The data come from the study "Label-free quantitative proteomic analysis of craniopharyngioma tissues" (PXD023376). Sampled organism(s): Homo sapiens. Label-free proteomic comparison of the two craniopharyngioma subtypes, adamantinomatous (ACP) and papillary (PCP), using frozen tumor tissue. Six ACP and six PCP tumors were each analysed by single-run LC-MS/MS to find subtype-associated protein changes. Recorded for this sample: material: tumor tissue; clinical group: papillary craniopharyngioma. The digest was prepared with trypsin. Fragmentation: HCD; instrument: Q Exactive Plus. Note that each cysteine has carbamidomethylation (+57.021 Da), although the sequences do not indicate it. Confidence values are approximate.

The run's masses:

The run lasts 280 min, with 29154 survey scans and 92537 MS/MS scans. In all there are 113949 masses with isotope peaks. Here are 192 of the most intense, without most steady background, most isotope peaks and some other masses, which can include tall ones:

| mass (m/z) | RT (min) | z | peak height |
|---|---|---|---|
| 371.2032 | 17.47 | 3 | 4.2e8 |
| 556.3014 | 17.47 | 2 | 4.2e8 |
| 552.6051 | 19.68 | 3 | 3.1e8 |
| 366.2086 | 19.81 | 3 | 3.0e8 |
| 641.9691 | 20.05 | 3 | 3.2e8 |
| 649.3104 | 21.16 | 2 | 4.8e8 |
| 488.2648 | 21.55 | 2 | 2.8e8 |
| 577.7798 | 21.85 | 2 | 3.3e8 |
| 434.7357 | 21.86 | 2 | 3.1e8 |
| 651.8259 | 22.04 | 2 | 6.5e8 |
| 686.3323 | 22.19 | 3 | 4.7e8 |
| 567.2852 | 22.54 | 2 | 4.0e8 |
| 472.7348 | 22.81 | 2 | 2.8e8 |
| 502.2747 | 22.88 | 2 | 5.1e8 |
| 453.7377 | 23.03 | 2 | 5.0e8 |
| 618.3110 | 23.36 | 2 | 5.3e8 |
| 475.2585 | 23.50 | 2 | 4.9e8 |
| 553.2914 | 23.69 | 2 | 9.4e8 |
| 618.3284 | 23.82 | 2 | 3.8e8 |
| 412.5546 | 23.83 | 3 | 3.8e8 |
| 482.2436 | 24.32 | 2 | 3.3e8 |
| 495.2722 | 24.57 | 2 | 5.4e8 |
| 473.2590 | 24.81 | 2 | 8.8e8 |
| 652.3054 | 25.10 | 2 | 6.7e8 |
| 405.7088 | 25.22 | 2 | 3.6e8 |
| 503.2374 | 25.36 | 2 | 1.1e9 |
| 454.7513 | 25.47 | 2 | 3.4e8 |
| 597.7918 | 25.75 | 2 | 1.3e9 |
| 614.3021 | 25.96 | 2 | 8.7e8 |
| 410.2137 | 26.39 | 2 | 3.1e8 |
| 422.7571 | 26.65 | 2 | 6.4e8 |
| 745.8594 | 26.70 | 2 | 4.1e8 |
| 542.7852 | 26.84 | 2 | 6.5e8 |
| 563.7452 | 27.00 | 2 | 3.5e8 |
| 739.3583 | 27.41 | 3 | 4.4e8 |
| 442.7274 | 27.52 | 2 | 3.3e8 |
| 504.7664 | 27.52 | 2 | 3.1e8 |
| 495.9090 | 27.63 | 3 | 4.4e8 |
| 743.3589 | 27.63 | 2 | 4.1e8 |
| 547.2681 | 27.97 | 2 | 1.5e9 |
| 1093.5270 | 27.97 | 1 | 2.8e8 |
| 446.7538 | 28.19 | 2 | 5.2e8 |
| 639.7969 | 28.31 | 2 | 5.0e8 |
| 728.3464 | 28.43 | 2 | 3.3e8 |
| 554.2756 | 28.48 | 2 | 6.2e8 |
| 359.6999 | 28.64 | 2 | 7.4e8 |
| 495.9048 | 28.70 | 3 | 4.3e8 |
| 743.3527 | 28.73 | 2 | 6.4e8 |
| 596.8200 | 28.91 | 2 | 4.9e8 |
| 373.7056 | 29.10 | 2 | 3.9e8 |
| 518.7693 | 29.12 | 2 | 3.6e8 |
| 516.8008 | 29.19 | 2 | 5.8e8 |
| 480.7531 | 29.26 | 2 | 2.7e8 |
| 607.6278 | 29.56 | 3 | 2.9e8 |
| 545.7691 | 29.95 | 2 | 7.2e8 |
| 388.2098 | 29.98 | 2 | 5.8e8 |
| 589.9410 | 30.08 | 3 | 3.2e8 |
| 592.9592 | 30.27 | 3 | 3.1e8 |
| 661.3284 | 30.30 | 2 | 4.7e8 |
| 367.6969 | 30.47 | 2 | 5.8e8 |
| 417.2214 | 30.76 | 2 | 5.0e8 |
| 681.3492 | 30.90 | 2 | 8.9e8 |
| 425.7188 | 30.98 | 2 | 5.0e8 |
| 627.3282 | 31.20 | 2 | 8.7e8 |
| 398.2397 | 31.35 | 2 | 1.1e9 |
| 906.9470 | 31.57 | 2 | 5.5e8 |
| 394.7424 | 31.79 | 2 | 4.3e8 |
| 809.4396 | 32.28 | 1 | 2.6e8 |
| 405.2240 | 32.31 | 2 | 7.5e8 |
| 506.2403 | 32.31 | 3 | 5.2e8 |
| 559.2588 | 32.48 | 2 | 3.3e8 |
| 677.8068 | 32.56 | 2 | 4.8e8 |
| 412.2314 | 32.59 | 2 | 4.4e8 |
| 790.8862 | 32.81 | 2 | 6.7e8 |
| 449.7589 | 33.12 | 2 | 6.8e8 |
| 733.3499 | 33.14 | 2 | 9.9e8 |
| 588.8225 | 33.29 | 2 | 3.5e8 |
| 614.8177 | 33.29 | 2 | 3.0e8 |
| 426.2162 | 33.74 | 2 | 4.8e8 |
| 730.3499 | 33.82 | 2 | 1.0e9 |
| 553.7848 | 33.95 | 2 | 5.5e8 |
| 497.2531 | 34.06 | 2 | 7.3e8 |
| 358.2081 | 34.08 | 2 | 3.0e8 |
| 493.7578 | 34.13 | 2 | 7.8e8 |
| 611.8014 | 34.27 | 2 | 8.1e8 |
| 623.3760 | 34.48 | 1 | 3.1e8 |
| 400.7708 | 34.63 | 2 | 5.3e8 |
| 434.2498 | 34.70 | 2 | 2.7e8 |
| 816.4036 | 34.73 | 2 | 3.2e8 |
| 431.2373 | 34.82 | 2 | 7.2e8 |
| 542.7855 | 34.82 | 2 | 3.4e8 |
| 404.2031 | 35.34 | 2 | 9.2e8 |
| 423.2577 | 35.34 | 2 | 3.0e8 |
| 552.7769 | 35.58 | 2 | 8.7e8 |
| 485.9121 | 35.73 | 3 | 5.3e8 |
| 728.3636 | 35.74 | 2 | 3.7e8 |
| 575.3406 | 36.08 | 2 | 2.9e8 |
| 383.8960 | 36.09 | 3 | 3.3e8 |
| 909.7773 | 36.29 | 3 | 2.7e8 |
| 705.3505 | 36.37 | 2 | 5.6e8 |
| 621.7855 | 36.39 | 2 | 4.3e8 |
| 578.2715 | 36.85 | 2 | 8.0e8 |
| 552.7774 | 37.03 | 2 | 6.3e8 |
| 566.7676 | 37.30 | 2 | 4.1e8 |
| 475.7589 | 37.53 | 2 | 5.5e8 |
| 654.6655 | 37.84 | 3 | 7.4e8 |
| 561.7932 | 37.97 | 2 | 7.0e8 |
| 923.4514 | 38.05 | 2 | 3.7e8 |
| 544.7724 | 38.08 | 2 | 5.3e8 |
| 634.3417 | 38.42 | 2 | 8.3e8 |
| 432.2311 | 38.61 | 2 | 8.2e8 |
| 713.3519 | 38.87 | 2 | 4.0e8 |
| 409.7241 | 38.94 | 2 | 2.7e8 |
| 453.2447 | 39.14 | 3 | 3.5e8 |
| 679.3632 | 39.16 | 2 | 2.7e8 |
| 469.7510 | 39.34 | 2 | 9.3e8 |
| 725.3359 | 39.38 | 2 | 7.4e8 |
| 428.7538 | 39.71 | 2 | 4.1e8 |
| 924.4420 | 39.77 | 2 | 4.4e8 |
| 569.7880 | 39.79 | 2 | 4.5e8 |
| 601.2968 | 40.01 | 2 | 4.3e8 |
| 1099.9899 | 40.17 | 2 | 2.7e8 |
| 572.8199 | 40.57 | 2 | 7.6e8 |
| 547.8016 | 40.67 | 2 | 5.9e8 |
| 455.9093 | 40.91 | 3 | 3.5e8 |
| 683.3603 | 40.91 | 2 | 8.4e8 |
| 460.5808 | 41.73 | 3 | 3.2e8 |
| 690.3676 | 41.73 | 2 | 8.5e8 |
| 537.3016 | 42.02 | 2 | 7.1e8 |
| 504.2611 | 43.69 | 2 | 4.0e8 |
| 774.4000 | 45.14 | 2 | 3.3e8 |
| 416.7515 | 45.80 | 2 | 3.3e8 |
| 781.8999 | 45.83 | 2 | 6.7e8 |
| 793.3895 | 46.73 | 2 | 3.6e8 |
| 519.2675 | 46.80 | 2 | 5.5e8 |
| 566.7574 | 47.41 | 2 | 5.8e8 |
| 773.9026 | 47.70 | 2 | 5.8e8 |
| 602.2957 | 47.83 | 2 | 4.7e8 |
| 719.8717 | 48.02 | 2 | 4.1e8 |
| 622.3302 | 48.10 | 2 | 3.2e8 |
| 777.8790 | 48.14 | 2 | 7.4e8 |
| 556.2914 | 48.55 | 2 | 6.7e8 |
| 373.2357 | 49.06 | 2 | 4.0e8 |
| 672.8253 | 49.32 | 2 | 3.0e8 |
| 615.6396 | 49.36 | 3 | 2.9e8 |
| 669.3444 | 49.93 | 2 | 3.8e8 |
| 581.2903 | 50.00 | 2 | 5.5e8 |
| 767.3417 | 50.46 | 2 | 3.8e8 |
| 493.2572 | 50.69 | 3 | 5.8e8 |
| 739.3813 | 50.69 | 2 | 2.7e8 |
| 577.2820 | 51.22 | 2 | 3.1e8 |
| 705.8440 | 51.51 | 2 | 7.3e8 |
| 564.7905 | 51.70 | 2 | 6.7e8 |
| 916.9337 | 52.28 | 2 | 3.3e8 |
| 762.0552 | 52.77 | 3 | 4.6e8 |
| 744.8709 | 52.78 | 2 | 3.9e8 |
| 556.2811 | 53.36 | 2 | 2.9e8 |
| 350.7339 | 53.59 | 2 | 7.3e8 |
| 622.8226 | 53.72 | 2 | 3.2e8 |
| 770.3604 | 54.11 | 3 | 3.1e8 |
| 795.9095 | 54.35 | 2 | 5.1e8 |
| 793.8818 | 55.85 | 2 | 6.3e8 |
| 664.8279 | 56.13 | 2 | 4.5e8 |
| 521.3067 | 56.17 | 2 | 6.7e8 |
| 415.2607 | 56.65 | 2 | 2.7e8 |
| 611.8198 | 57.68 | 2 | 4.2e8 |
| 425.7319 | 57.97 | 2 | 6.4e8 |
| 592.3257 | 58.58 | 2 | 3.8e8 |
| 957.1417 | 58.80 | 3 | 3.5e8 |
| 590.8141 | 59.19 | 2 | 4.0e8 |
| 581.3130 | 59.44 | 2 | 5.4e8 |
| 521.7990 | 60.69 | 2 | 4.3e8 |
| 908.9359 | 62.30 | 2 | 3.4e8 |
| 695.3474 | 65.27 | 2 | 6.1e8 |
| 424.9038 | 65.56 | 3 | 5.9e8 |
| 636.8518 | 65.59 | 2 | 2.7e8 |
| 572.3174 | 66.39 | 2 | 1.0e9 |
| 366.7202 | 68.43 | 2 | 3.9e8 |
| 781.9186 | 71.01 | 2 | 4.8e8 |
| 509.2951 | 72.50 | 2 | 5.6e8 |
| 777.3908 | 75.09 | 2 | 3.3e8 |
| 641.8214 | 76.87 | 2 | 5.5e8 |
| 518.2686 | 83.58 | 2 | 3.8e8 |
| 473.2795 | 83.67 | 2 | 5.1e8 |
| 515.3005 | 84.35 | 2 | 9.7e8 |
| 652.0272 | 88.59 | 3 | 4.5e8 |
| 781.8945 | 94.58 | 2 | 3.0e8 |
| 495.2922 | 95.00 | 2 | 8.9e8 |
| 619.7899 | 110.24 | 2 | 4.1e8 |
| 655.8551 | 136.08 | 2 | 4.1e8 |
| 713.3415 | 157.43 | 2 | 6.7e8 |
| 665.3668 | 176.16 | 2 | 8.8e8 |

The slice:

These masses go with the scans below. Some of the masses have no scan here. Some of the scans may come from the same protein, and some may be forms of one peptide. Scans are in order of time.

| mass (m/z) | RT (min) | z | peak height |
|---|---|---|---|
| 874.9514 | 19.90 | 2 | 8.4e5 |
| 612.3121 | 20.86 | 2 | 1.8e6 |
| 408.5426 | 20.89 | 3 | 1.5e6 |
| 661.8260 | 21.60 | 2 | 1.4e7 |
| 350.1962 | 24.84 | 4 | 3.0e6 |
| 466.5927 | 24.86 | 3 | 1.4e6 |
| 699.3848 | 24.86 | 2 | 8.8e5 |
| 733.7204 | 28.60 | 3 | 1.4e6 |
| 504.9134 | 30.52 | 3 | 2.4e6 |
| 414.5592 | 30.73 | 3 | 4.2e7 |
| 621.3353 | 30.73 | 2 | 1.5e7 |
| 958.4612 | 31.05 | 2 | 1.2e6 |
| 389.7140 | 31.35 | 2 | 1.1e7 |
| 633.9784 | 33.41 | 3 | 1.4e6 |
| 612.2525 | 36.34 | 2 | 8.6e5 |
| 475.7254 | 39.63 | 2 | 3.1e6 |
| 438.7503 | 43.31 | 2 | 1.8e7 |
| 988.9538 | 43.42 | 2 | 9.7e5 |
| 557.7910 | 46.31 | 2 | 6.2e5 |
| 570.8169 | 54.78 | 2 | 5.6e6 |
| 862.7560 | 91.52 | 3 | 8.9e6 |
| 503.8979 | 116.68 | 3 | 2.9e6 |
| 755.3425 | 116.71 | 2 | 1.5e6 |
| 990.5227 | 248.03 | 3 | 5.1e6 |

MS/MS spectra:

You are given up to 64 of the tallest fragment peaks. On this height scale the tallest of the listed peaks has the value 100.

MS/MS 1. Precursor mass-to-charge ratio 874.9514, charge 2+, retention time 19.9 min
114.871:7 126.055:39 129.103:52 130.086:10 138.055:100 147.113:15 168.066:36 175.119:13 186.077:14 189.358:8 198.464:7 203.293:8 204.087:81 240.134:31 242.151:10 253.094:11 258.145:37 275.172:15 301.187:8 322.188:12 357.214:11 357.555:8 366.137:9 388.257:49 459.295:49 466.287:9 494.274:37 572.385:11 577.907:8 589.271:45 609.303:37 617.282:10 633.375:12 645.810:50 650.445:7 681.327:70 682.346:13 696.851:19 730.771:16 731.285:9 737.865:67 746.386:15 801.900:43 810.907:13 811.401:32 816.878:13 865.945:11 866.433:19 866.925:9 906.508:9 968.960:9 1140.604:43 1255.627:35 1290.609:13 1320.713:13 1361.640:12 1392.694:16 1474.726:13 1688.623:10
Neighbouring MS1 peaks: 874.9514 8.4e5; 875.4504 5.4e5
Hits:
1. KEVHDSESHQLALQK (confidence 99%)
Protein: Serine/threonine-protein kinase MRCK beta (CDC42BPB, Q9Y5S2)
Assigned peaks: 129.103 = y(1)-18, 130.086 = y(1)-17, 147.113 = y(1), 240.134 = b(2)-18, 242.151 = int(QL), 253.094 = int(HD), 258.145 = b(2), 275.172 = y(2), 357.214 = b(3), 388.257 = y(3), 459.295 = y(4), 494.274 = b(4), 572.385 = y(5), 589.271 = b(10)^2, 609.303 = b(5), 645.810 = b(11)^2, 681.327 = b(12)^2, 696.851 = y(12)^2, 737.865 = b(13)^2, 746.386 = y(13)^2, 801.900 = b(14)^2, 810.907 = y(14)^2, 865.945 = prec-18^2, 866.433 = prec-17^2, 906.508 = y(8)-18, 1140.604 = y(10), 1255.627 = y(11), 1290.609 = b(11), 1361.640 = b(12), 1392.694 = y(12), 1474.726 = b(13)

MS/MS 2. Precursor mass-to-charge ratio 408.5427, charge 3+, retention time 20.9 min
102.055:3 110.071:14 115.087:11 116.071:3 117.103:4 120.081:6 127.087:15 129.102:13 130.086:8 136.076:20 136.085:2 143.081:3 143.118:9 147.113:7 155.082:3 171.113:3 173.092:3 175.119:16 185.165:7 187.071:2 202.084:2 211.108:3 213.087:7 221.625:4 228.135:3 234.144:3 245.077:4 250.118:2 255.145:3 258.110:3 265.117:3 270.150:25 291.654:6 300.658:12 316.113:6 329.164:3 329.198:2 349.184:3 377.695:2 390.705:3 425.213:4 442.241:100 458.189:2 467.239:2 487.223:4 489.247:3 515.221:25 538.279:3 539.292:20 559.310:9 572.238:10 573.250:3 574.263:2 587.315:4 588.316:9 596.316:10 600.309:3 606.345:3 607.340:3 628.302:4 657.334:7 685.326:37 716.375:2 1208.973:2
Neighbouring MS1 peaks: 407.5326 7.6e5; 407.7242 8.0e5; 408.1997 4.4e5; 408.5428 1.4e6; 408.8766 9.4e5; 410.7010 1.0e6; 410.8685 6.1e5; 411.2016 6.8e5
Hits:
1. GDRGEIGPP[+15.9949]GPR (confidence 90%)
Protein: Collagen alpha-1(V) chain (COL5A1, P20908)
Assigned peaks: 102.055 = E immonium, 127.087 = int(GP-28), 143.118 = int(IG-28), 155.082 = int(GP), 171.113 = int(IG), 175.119 = y(1), 187.071 = int(GE), 211.108 = int(PP[+15.9949]), 221.625 = y(4)^2, 255.145 = y(2)-17, 258.110 = b(5)^2, 270.150 = y(5)^2, 329.198 = y(3), 425.213 = y(4)-17, 442.241 = y(4), 487.223 = a(5), 515.221 = b(5), 539.292 = y(5), 596.316 = y(6), 600.309 = a(6), 628.302 = b(6), 657.334 = a(7), 685.326 = b(7)

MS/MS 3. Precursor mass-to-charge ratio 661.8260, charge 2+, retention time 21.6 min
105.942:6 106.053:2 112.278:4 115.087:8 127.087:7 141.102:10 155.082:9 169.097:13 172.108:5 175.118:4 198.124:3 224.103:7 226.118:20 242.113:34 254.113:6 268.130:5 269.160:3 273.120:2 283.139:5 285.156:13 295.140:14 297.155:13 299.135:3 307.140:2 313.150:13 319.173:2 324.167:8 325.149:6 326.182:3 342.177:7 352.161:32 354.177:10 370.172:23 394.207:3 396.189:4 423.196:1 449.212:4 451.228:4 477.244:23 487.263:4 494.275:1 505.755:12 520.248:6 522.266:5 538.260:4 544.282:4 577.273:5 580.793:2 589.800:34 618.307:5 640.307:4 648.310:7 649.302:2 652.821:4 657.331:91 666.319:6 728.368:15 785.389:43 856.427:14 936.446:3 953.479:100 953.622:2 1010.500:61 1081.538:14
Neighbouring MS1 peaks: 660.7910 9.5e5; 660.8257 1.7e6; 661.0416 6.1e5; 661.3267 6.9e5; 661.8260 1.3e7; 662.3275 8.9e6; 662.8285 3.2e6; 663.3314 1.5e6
Hits: none found

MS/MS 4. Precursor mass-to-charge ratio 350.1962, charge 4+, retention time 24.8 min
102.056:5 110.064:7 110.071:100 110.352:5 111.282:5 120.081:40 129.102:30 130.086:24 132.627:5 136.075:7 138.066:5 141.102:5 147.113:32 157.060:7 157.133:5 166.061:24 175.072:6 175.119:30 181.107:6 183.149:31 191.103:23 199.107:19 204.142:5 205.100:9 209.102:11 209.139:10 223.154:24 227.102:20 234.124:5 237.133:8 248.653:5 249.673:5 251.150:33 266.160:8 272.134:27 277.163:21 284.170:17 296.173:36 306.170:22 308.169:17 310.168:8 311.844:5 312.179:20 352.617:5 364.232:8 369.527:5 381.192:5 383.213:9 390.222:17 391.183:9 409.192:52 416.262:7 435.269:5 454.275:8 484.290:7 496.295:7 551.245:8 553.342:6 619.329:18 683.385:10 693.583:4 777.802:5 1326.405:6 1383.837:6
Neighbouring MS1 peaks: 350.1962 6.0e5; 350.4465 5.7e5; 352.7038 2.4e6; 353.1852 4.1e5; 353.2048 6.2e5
Hits:
1. RDHPLPEVAHVK (confidence 90%)
2. RDHPLPEVAVHK (confidence 10%)
The order of two neighbouring residues is in doubt.
Protein: Cytochrome c oxidase subunit 4 isoform 1, mitochondrial (COX4I1, P13073)
Assigned peaks (best match): 102.056 = E immonium, 110.071 = H immonium, 129.102 = y(1)-18, 130.086 = y(1)-17, 147.113 = y(1), 205.100 = b(3)^2, 272.134 = b(2), 308.169 = int(VAH), 310.168 = b(5)^2, 390.222 = y(7)^2, 391.183 = b(3)-18, 409.192 = b(3), 454.275 = y(4), 553.342 = y(5), 619.329 = b(5)

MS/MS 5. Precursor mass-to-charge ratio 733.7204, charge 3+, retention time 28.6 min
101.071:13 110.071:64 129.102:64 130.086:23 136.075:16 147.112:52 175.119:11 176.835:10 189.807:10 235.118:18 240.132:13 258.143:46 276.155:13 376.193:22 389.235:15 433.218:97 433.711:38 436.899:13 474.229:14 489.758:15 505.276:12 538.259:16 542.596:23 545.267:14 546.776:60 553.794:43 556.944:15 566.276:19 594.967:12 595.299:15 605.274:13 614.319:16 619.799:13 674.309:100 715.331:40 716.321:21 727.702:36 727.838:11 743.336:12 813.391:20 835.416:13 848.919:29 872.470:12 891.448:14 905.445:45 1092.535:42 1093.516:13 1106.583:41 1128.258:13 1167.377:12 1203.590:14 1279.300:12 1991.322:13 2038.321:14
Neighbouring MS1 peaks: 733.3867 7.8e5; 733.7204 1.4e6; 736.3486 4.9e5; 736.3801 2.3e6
Hits:
1. REISQHNINPHQGNAILEK with an M+1 precursor (confidence 99%)
Protein: Sodium/hydrogen exchanger 9 (SLC9A9, Q8IVB4)
Assigned peaks: 101.071 = Q immonium, 110.071 = H immonium, 129.102 = y(1)-18, 130.086 = y(1)-17, 147.112 = y(1), 235.118 = b(4)-17^2, 258.143 = y(2)-18, 276.155 = y(2), 376.193 = b(6)^2, 389.235 = y(3), 433.218 = b(7)^2, 489.758 = b(8)^2, 505.276 = y(9)^2, 538.259 = b(9)-17^2, 546.776 = b(9)^2, 553.794 = y(10)^2, 595.299 = b(10)^2, 605.274 = int(PHQGNA), 614.319 = b(5), 727.702 = prec-17^3, 813.391 = b(14)^2, 848.919 = b(15)^2, 872.470 = y(8), 891.448 = y(16)-18^2, 905.445 = b(16)^2, 1092.535 = b(9), 1106.583 = y(10), 1203.590 = y(11)-17

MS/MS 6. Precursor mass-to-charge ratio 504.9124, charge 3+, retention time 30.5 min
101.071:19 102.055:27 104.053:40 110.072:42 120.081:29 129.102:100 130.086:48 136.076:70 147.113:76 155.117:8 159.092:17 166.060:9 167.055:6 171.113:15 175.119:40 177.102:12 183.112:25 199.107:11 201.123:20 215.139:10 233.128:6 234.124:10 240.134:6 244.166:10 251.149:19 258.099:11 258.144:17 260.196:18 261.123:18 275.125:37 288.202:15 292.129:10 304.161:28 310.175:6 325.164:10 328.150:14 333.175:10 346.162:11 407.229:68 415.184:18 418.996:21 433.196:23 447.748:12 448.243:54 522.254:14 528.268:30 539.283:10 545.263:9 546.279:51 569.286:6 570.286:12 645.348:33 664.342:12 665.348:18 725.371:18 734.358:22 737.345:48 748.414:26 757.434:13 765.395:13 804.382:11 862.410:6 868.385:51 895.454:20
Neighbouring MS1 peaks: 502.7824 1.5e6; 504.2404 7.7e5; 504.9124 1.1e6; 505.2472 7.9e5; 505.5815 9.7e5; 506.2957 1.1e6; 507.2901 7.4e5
Hits:
1. HHASLVMSQDPYK (confidence 99%)
Protein: Guanine nucleotide-binding protein subunit alpha-15 (GNA15, P30679)
Assigned peaks: 101.071 = Q immonium, 104.053 = M immonium, 110.072 = H immonium, 129.102 = y(1)-18, 130.086 = y(1)-17, 136.076 = Y immonium, 147.113 = y(1), 183.112 = int(SL-18), 201.123 = int(SL), 233.128 = int(PY-28), 261.123 = int(PY), 275.125 = b(2), 310.175 = y(2), 328.150 = b(3)-18, 346.162 = b(3), 407.229 = y(3), 415.184 = b(4)-18, 433.196 = b(4), 522.254 = y(4), 528.268 = b(5)-18, 546.279 = b(5), 645.348 = b(6), 737.345 = y(6), 868.385 = y(7)

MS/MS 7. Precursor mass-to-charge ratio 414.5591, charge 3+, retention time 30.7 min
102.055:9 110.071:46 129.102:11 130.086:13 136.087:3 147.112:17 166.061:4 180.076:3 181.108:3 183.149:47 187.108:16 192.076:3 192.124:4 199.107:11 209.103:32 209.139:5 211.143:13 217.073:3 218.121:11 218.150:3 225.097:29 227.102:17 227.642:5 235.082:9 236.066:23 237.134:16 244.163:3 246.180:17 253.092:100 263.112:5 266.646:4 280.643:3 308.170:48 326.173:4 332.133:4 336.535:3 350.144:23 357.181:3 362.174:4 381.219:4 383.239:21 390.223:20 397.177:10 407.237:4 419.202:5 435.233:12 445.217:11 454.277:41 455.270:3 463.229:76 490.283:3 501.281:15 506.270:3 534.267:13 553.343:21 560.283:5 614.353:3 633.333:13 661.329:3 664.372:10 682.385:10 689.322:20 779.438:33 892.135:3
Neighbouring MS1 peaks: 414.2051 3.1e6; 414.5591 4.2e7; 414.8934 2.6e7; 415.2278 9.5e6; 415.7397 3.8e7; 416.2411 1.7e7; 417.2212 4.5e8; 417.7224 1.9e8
Compared with scan 4, this peptide measures about 156.10 Da lighter. Recurring here: that scan's y(1), y(4), y(5) and y(7)^2. Moved by the same mass: scan 4's b(3) to 253.092 (b(2) here), b(5) to 463.229 (b(4) here).
Hits:
1. DHPLPEVAHVK (confidence 99%)
Protein: Cytochrome c oxidase subunit 4 isoform 1, mitochondrial (COX4I1, P13073)
Assigned peaks: 102.055 = E immonium, 110.071 = H immonium, 129.102 = y(1)-18, 130.086 = y(1)-17, 147.112 = y(1), 181.108 = int(AH-28), 183.149 = int(PL-28), 192.124 = y(3)^2, 199.107 = int(PE-28), 209.103 = int(AH), 209.139 = int(HV-28), 211.143 = int(PL), 225.097 = a(2), 227.102 = int(PE), 227.642 = y(4)^2, 235.082 = b(2)-18, 237.134 = int(HV), 246.180 = y(2), 253.092 = b(2), 280.643 = b(5)^2, 308.170 = int(VAH), 332.133 = b(3)-18, 350.144 = b(3), 381.219 = y(7)-18^2, 383.239 = y(3), 390.223 = y(7)^2, 407.237 = int(VAHV), 435.233 = a(4), 445.217 = b(4)-18, 454.277 = y(4), 463.229 = b(4), 534.267 = int(PEVAH), 553.343 = y(5), 560.283 = b(5), 633.333 = int(PEVAHV), 661.329 = a(6), 664.372 = y(6)-18, 682.385 = y(6), 689.322 = b(6), 779.438 = y(7)

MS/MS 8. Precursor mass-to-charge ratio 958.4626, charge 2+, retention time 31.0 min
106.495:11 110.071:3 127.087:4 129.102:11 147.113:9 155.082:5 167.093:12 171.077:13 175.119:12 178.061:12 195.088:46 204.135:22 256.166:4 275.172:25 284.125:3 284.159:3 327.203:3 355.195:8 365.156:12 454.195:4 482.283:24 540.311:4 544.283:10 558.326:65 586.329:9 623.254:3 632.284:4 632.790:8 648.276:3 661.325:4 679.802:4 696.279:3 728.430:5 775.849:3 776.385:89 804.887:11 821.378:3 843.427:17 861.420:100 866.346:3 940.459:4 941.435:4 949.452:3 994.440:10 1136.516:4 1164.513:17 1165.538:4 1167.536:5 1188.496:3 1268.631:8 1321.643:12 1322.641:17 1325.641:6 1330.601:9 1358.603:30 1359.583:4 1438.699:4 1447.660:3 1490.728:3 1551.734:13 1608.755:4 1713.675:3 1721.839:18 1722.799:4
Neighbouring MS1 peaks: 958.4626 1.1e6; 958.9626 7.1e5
Hits:
1. GHP[+15.9949]GP[+15.9949]P[+15.9949]GP[+15.9949]P[+15.9949]GEQGLP[+15.9949]GLAGK (confidence 75%)
Protein: Collagen alpha-1(V) chain (COL5A1, P20908), if the peptide is right
Assigned peaks: 110.071 = H immonium, 129.102 = y(1)-18, 147.113 = y(1), 167.093 = a(2), 171.077 = int(P[+15.9949]G), 195.088 = b(2), 204.135 = y(2), 275.172 = y(3), 284.125 = int(P[+15.9949]GP[+15.9949]), 284.159 = int(GLP[+15.9949]), 355.195 = int(P[+15.9949]GLA), 365.156 = b(4), 454.195 = int(P[+15.9949]GP[+15.9949]P[+15.9949]G), 558.326 = y(6), 623.254 = b(13)^2, 648.276 = b(7), 679.802 = b(14)^2, 728.430 = y(8), 776.385 = y(16)^2, 804.887 = y(17)^2, 821.378 = b(17)^2, 861.420 = y(18)^2, 949.452 = prec-18^2, 1188.496 = b(12), 1268.631 = y(13), 1330.601 = a(14), 1358.603 = b(14), 1438.699 = y(15), 1551.734 = y(16), 1608.755 = y(17), 1721.839 = y(18)

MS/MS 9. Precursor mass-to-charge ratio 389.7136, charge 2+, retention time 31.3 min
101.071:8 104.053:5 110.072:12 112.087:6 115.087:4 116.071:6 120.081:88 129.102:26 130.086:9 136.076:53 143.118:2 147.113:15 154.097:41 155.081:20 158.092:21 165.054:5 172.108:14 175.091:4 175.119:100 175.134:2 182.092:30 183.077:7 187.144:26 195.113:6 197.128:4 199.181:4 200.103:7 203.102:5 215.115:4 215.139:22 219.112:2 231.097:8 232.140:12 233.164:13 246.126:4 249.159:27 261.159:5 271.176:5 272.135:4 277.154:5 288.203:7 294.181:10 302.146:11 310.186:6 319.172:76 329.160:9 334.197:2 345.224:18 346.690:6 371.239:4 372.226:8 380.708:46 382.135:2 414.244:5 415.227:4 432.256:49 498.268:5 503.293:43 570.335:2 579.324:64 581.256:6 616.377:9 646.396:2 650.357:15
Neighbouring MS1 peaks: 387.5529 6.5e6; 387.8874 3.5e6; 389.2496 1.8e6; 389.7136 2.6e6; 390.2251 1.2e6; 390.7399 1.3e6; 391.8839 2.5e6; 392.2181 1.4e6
Hits:
1. QAFLSGR (confidence 99%)
Protein: Aldehyde dehydrogenase family 3 member A2 (ALDH3A2, P51648)
Assigned peaks: 101.071 = a(1), 112.087 = R-17 immonium, 120.081 = F immonium, 158.092 = y(1)-17, 172.108 = a(2), 175.119 = y(1), 182.092 = b(2)-18, 183.077 = b(2)-17, 200.103 = b(2), 215.115 = y(2)-17, 219.112 = int(AF), 232.140 = y(2), 233.164 = int(FL-28), 261.159 = int(FL), 302.146 = y(3)-17, 319.172 = y(3), 329.160 = b(3)-18, 380.708 = prec-18^2, 414.244 = y(4)-18, 415.227 = y(4)-17, 432.256 = y(4), 579.324 = y(5), 650.357 = y(6)

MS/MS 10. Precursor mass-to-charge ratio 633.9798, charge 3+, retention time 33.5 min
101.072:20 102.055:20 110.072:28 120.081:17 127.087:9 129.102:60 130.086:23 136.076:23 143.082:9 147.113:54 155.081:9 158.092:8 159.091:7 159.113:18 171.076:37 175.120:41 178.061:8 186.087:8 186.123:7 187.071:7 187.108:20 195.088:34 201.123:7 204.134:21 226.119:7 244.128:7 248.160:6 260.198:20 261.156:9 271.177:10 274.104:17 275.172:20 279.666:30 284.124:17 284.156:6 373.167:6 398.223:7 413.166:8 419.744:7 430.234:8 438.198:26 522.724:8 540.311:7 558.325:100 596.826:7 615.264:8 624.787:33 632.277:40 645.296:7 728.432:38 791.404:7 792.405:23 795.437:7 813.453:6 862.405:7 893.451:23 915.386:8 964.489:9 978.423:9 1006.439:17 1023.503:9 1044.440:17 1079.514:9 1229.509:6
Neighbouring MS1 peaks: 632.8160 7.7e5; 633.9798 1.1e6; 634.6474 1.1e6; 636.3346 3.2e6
Hits:
1. GHP[+15.9949]GPP[+15.9949]GP[+15.9949]P[+15.9949]GEQGLP[+15.9949]GLAGK (confidence 65%)
Protein: Collagen alpha-1(V) chain (COL5A1, P20908), if the peptide is right
Assigned peaks: 101.072 = Q immonium, 102.055 = E immonium, 110.072 = H immonium, 127.087 = int(GP-28), 129.102 = y(1)-18, 130.086 = y(1)-17, 143.082 = int(P[+15.9949]G-28), 147.113 = y(1), 155.081 = int(GP), 158.092 = int(QG-28), 171.076 = int(P[+15.9949]G), 186.087 = int(QG), 186.123 = y(2)-18, 187.071 = int(GE), 187.108 = y(2)-17, 195.088 = b(2), 204.134 = y(2), 275.172 = y(3), 279.666 = y(6)^2, 284.124 = int(P[+15.9949]GP[+15.9949]), 373.167 = b(8)^2, 413.166 = int(P[+15.9949]P[+15.9949]GE), 438.198 = int(P[+15.9949]GPP[+15.9949]G), 522.724 = b(11)^2, 558.325 = y(6), 615.264 = b(13)^2, 632.277 = b(7), 728.432 = y(8), 1044.440 = b(11), 1229.509 = b(13)

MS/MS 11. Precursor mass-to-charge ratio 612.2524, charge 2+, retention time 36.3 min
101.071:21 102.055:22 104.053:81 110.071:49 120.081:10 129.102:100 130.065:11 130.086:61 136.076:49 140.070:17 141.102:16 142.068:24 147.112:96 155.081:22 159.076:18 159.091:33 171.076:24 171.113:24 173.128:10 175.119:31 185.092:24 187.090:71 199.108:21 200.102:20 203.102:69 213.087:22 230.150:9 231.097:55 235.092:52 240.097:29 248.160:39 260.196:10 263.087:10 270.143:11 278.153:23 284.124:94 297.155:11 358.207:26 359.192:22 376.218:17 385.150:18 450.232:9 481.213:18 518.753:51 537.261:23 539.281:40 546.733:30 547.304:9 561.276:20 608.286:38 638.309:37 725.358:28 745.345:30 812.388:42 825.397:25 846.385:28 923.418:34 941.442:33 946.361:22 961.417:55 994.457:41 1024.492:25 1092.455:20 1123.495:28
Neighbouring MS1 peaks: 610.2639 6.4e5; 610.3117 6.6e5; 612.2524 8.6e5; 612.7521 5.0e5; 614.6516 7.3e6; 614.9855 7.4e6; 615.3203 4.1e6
Hits:
1. MMDTHGSWMK (confidence 99%)
Protein: Olfactomedin-like protein 1 (OLFML1, Q6UWY5)
Assigned peaks: 104.053 = M immonium, 110.071 = H immonium, 129.102 = y(1)-18, 130.086 = y(1)-17, 147.112 = y(1), 159.091 = W immonium, 235.092 = a(2), 263.087 = b(2), 278.153 = y(2), 481.213 = y(8)^2, 546.733 = y(9)^2, 608.286 = y(5), 745.345 = y(6), 846.385 = y(7), 946.361 = b(8), 961.417 = y(8), 1092.455 = y(9)

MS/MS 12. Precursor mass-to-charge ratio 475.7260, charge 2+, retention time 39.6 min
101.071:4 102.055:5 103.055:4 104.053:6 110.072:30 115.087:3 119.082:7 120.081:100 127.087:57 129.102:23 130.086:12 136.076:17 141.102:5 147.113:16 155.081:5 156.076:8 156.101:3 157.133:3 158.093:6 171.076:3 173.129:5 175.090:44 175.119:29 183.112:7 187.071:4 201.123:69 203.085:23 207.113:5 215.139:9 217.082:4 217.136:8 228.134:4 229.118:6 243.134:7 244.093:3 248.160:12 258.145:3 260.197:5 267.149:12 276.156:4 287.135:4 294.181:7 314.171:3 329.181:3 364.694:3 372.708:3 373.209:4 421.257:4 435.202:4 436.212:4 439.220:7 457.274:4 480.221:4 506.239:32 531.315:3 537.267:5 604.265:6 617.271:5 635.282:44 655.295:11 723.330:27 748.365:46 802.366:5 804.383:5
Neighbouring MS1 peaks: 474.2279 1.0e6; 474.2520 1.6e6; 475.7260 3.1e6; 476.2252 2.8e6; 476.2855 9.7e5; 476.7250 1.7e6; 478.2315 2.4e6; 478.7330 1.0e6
Hits:
1. AMIEAMER (confidence 99%)
Protein: Guanine nucleotide-binding protein subunit alpha-15 (GNA15, P30679)
Assigned peaks: 102.055 = E immonium, 104.053 = M immonium, 158.093 = y(1)-17, 175.090 = a(2), 175.119 = y(1), 203.085 = b(2), 287.135 = y(2)-17, 314.171 = int(IEA), 435.202 = y(3), 506.239 = y(4), 617.271 = y(5)-18, 635.282 = y(5), 748.365 = y(6)

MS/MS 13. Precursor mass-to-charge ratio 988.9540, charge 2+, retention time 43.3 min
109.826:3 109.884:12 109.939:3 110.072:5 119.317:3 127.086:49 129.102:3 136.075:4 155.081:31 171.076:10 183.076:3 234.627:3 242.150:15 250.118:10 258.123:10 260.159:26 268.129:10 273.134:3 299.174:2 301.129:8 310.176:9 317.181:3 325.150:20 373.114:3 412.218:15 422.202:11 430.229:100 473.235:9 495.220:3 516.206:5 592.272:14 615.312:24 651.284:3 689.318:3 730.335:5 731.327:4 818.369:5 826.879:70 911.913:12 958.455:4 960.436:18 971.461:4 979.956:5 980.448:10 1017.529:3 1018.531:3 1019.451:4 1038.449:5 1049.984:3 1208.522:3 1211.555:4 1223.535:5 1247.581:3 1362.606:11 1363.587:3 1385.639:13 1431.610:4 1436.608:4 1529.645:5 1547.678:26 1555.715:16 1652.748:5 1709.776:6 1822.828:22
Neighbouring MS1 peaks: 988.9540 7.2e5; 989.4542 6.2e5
Hits:
1. GPP[+15.9949]GPP[+15.9949]GPP[+15.9949]GVTGMDGQP[+15.9949]GP[+15.9949]K (confidence 75%)
Protein: Collagen alpha-1(V) chain (COL5A1, P20908), if the peptide is right
Assigned peaks: 127.086 = a(2), 129.102 = y(1)-18, 155.081 = b(2), 171.076 = int(P[+15.9949]G), 242.150 = y(2)-18, 250.118 = b(3)-18, 260.159 = y(2), 268.129 = b(3), 299.174 = y(3)-18, 317.181 = y(3), 325.150 = b(4), 412.218 = y(4)-18, 422.202 = b(5), 430.229 = y(4), 592.272 = b(7), 615.312 = y(6), 689.318 = b(8), 730.335 = y(7), 818.369 = y(17)-17^2, 826.879 = y(17)^2, 911.913 = y(19)^2, 958.455 = b(11), 960.436 = y(20)^2, 979.956 = prec-18^2, 980.448 = prec-17^2, 1019.451 = y(10), 1247.581 = b(14), 1362.606 = b(15), 1385.639 = y(14), 1529.645 = b(17)-18, 1547.678 = b(17), 1555.715 = y(16), 1652.748 = y(17), 1709.776 = y(18), 1822.828 = y(19)

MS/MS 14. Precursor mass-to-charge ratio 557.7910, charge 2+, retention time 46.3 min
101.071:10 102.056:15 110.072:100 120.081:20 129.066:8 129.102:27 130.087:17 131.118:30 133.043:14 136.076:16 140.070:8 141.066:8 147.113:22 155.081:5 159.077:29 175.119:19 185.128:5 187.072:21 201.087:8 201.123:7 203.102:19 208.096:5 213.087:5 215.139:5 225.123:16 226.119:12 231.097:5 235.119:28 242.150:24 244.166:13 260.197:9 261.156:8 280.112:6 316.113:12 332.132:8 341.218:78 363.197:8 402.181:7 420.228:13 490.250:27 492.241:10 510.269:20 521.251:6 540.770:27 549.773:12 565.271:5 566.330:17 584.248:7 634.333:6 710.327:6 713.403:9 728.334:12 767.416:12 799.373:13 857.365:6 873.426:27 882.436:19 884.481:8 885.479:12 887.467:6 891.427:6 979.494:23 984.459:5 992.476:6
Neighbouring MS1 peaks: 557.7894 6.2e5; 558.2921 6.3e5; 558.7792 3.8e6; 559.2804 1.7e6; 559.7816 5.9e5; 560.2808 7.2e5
Hits:
1. LQCFPQPPK (confidence 99%)
Protein: Cytochrome P450 4F11 (CYP4F11, Q9HBI6) (or a close relative)
Assigned peaks: 101.071 = Q immonium, 120.081 = F immonium, 129.102 = y(1)-18, 130.087 = y(1)-17, 133.043 = C(cam) immonium, 147.113 = y(1), 225.123 = b(2)-17, 242.150 = b(2), 244.166 = y(2), 341.218 = y(3), 402.181 = b(3), 566.330 = y(5), 713.403 = y(6), 873.426 = y(7), 984.459 = y(8)-17

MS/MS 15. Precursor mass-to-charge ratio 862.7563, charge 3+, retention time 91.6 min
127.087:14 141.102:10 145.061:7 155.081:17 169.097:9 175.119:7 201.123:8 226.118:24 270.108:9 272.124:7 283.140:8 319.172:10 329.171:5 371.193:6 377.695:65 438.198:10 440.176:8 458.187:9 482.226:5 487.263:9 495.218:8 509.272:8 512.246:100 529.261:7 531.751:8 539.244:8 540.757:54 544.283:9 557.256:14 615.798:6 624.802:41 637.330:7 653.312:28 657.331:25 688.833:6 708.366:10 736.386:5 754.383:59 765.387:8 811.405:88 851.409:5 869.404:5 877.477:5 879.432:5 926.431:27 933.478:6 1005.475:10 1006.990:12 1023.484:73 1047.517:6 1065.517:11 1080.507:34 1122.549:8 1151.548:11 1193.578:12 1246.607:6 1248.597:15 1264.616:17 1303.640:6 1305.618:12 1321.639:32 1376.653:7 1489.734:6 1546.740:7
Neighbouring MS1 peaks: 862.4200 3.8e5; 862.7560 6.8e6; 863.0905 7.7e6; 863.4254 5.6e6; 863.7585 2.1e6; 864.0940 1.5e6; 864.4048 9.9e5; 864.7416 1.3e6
Hits:
1. NMRRDPLHEELLGQGCVFQER with an M+2 precursor (confidence 25%)
Protein: Sarcosine dehydrogenase, mitochondrial (SARDH, Q9UL12), if the peptide is right
Assigned peaks: 175.119 = y(1), 512.246 = y(8)^2, 531.751 = y(9)-18^2, 540.757 = y(9)^2, 1005.475 = y(8)-18, 1023.484 = y(8), 1080.507 = y(9)

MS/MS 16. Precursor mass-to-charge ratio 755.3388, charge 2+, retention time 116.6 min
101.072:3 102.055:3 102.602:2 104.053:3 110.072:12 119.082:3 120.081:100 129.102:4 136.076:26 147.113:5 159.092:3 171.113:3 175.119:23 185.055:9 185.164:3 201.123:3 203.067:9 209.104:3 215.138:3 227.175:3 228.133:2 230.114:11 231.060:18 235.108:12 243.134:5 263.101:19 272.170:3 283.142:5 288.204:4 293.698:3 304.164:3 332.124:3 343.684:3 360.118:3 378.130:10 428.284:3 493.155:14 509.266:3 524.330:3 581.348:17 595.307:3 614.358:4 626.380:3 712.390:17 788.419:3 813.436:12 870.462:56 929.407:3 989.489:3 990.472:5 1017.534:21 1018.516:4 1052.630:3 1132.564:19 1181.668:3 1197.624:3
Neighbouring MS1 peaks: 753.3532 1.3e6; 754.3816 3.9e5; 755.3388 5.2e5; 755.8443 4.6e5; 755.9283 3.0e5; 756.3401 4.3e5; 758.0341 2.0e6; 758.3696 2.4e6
Hits:
1. DDFDFGTMGHVIR (confidence 90%)
Protein: NAD(P) transhydrogenase, mitochondrial (NNT, Q13423)
Assigned peaks: 104.053 = M immonium, 110.072 = H immonium, 120.081 = F immonium, 175.119 = y(1), 203.067 = a(2), 231.060 = b(2), 235.108 = int(DF-28), 263.101 = int(DF), 288.204 = y(2), 360.118 = b(3)-18, 378.130 = b(3), 493.155 = b(4), 509.266 = y(9)^2, 524.330 = y(4), 581.348 = y(5), 712.390 = y(6), 813.436 = y(7), 870.462 = y(8), 1017.534 = y(9), 1132.564 = y(10)

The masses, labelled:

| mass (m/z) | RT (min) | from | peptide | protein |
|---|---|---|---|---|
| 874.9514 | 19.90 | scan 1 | KEVHDSESHQLALQK | CDC42BPB |
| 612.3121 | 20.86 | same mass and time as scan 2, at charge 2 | GDRGEIGPP[+15.9949]GPR | COL5A1 |
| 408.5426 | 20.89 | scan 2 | GDRGEIGPP[+15.9949]GPR | COL5A1 |
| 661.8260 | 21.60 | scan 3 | unlabelled | - |
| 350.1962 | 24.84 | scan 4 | RDHPLPEVAHVK | COX4I1 |
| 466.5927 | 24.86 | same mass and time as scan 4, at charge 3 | RDHPLPEVAHVK | COX4I1 |
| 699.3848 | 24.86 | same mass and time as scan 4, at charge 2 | RDHPLPEVAHVK | COX4I1 |
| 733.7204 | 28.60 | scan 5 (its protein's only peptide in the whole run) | REISQHNINPHQGNAILEK with an M+1 precursor | SLC9A9 (rests on one peptide) |
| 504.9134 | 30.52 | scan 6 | HHASLVMSQDPYK | GNA15 |
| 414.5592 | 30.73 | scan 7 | DHPLPEVAHVK | COX4I1 |
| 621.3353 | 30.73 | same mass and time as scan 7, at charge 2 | DHPLPEVAHVK | COX4I1 |
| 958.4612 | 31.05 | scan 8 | GHP[+15.9949]GP[+15.9949]P[+15.9949]GP[+15.9949]P[+15.9949]GEQGLP[+15.9949]GLAGK (uncertain) | COL5A1, if the peptide is right |
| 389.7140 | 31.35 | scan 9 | QAFLSGR | ALDH3A2 |
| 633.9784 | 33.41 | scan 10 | GHP[+15.9949]GPP[+15.9949]GP[+15.9949]P[+15.9949]GEQGLP[+15.9949]GLAGK (uncertain) | COL5A1, if the peptide is right |
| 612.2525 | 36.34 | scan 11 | MMDTHGSWMK | OLFML1 |
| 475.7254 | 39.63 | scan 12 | AMIEAMER | GNA15 |
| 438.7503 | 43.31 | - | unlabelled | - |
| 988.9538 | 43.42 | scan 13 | GPP[+15.9949]GPP[+15.9949]GPP[+15.9949]GVTGMDGQP[+15.9949]GP[+15.9949]K (uncertain) | COL5A1, if the peptide is right |
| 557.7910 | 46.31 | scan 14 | LQCFPQPPK | CYP4F11 (or a close relative) |
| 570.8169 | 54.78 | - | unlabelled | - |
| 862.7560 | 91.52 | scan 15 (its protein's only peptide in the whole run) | NMRRDPLHEELLGQGCVFQER with an M+2 precursor (only a guess) | SARDH, if the peptide is right (rests on one peptide) |
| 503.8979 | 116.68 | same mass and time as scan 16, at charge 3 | DDFDFGTMGHVIR | NNT |
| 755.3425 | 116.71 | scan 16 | DDFDFGTMGHVIR | NNT |
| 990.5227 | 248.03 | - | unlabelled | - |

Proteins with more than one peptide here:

- Scans 4 and 7: 2 peptides of Cytochrome c oxidase subunit 4 isoform 1, mitochondrial (COX4I1, P13073). These scans cover residues 42-53 of its 169 residues.
- Scans 6 and 12: 2 peptides of Guanine nucleotide-binding protein subunit alpha-15 (GNA15, P30679). These scans cover residues 92-99 and 111-123 of its 374 residues.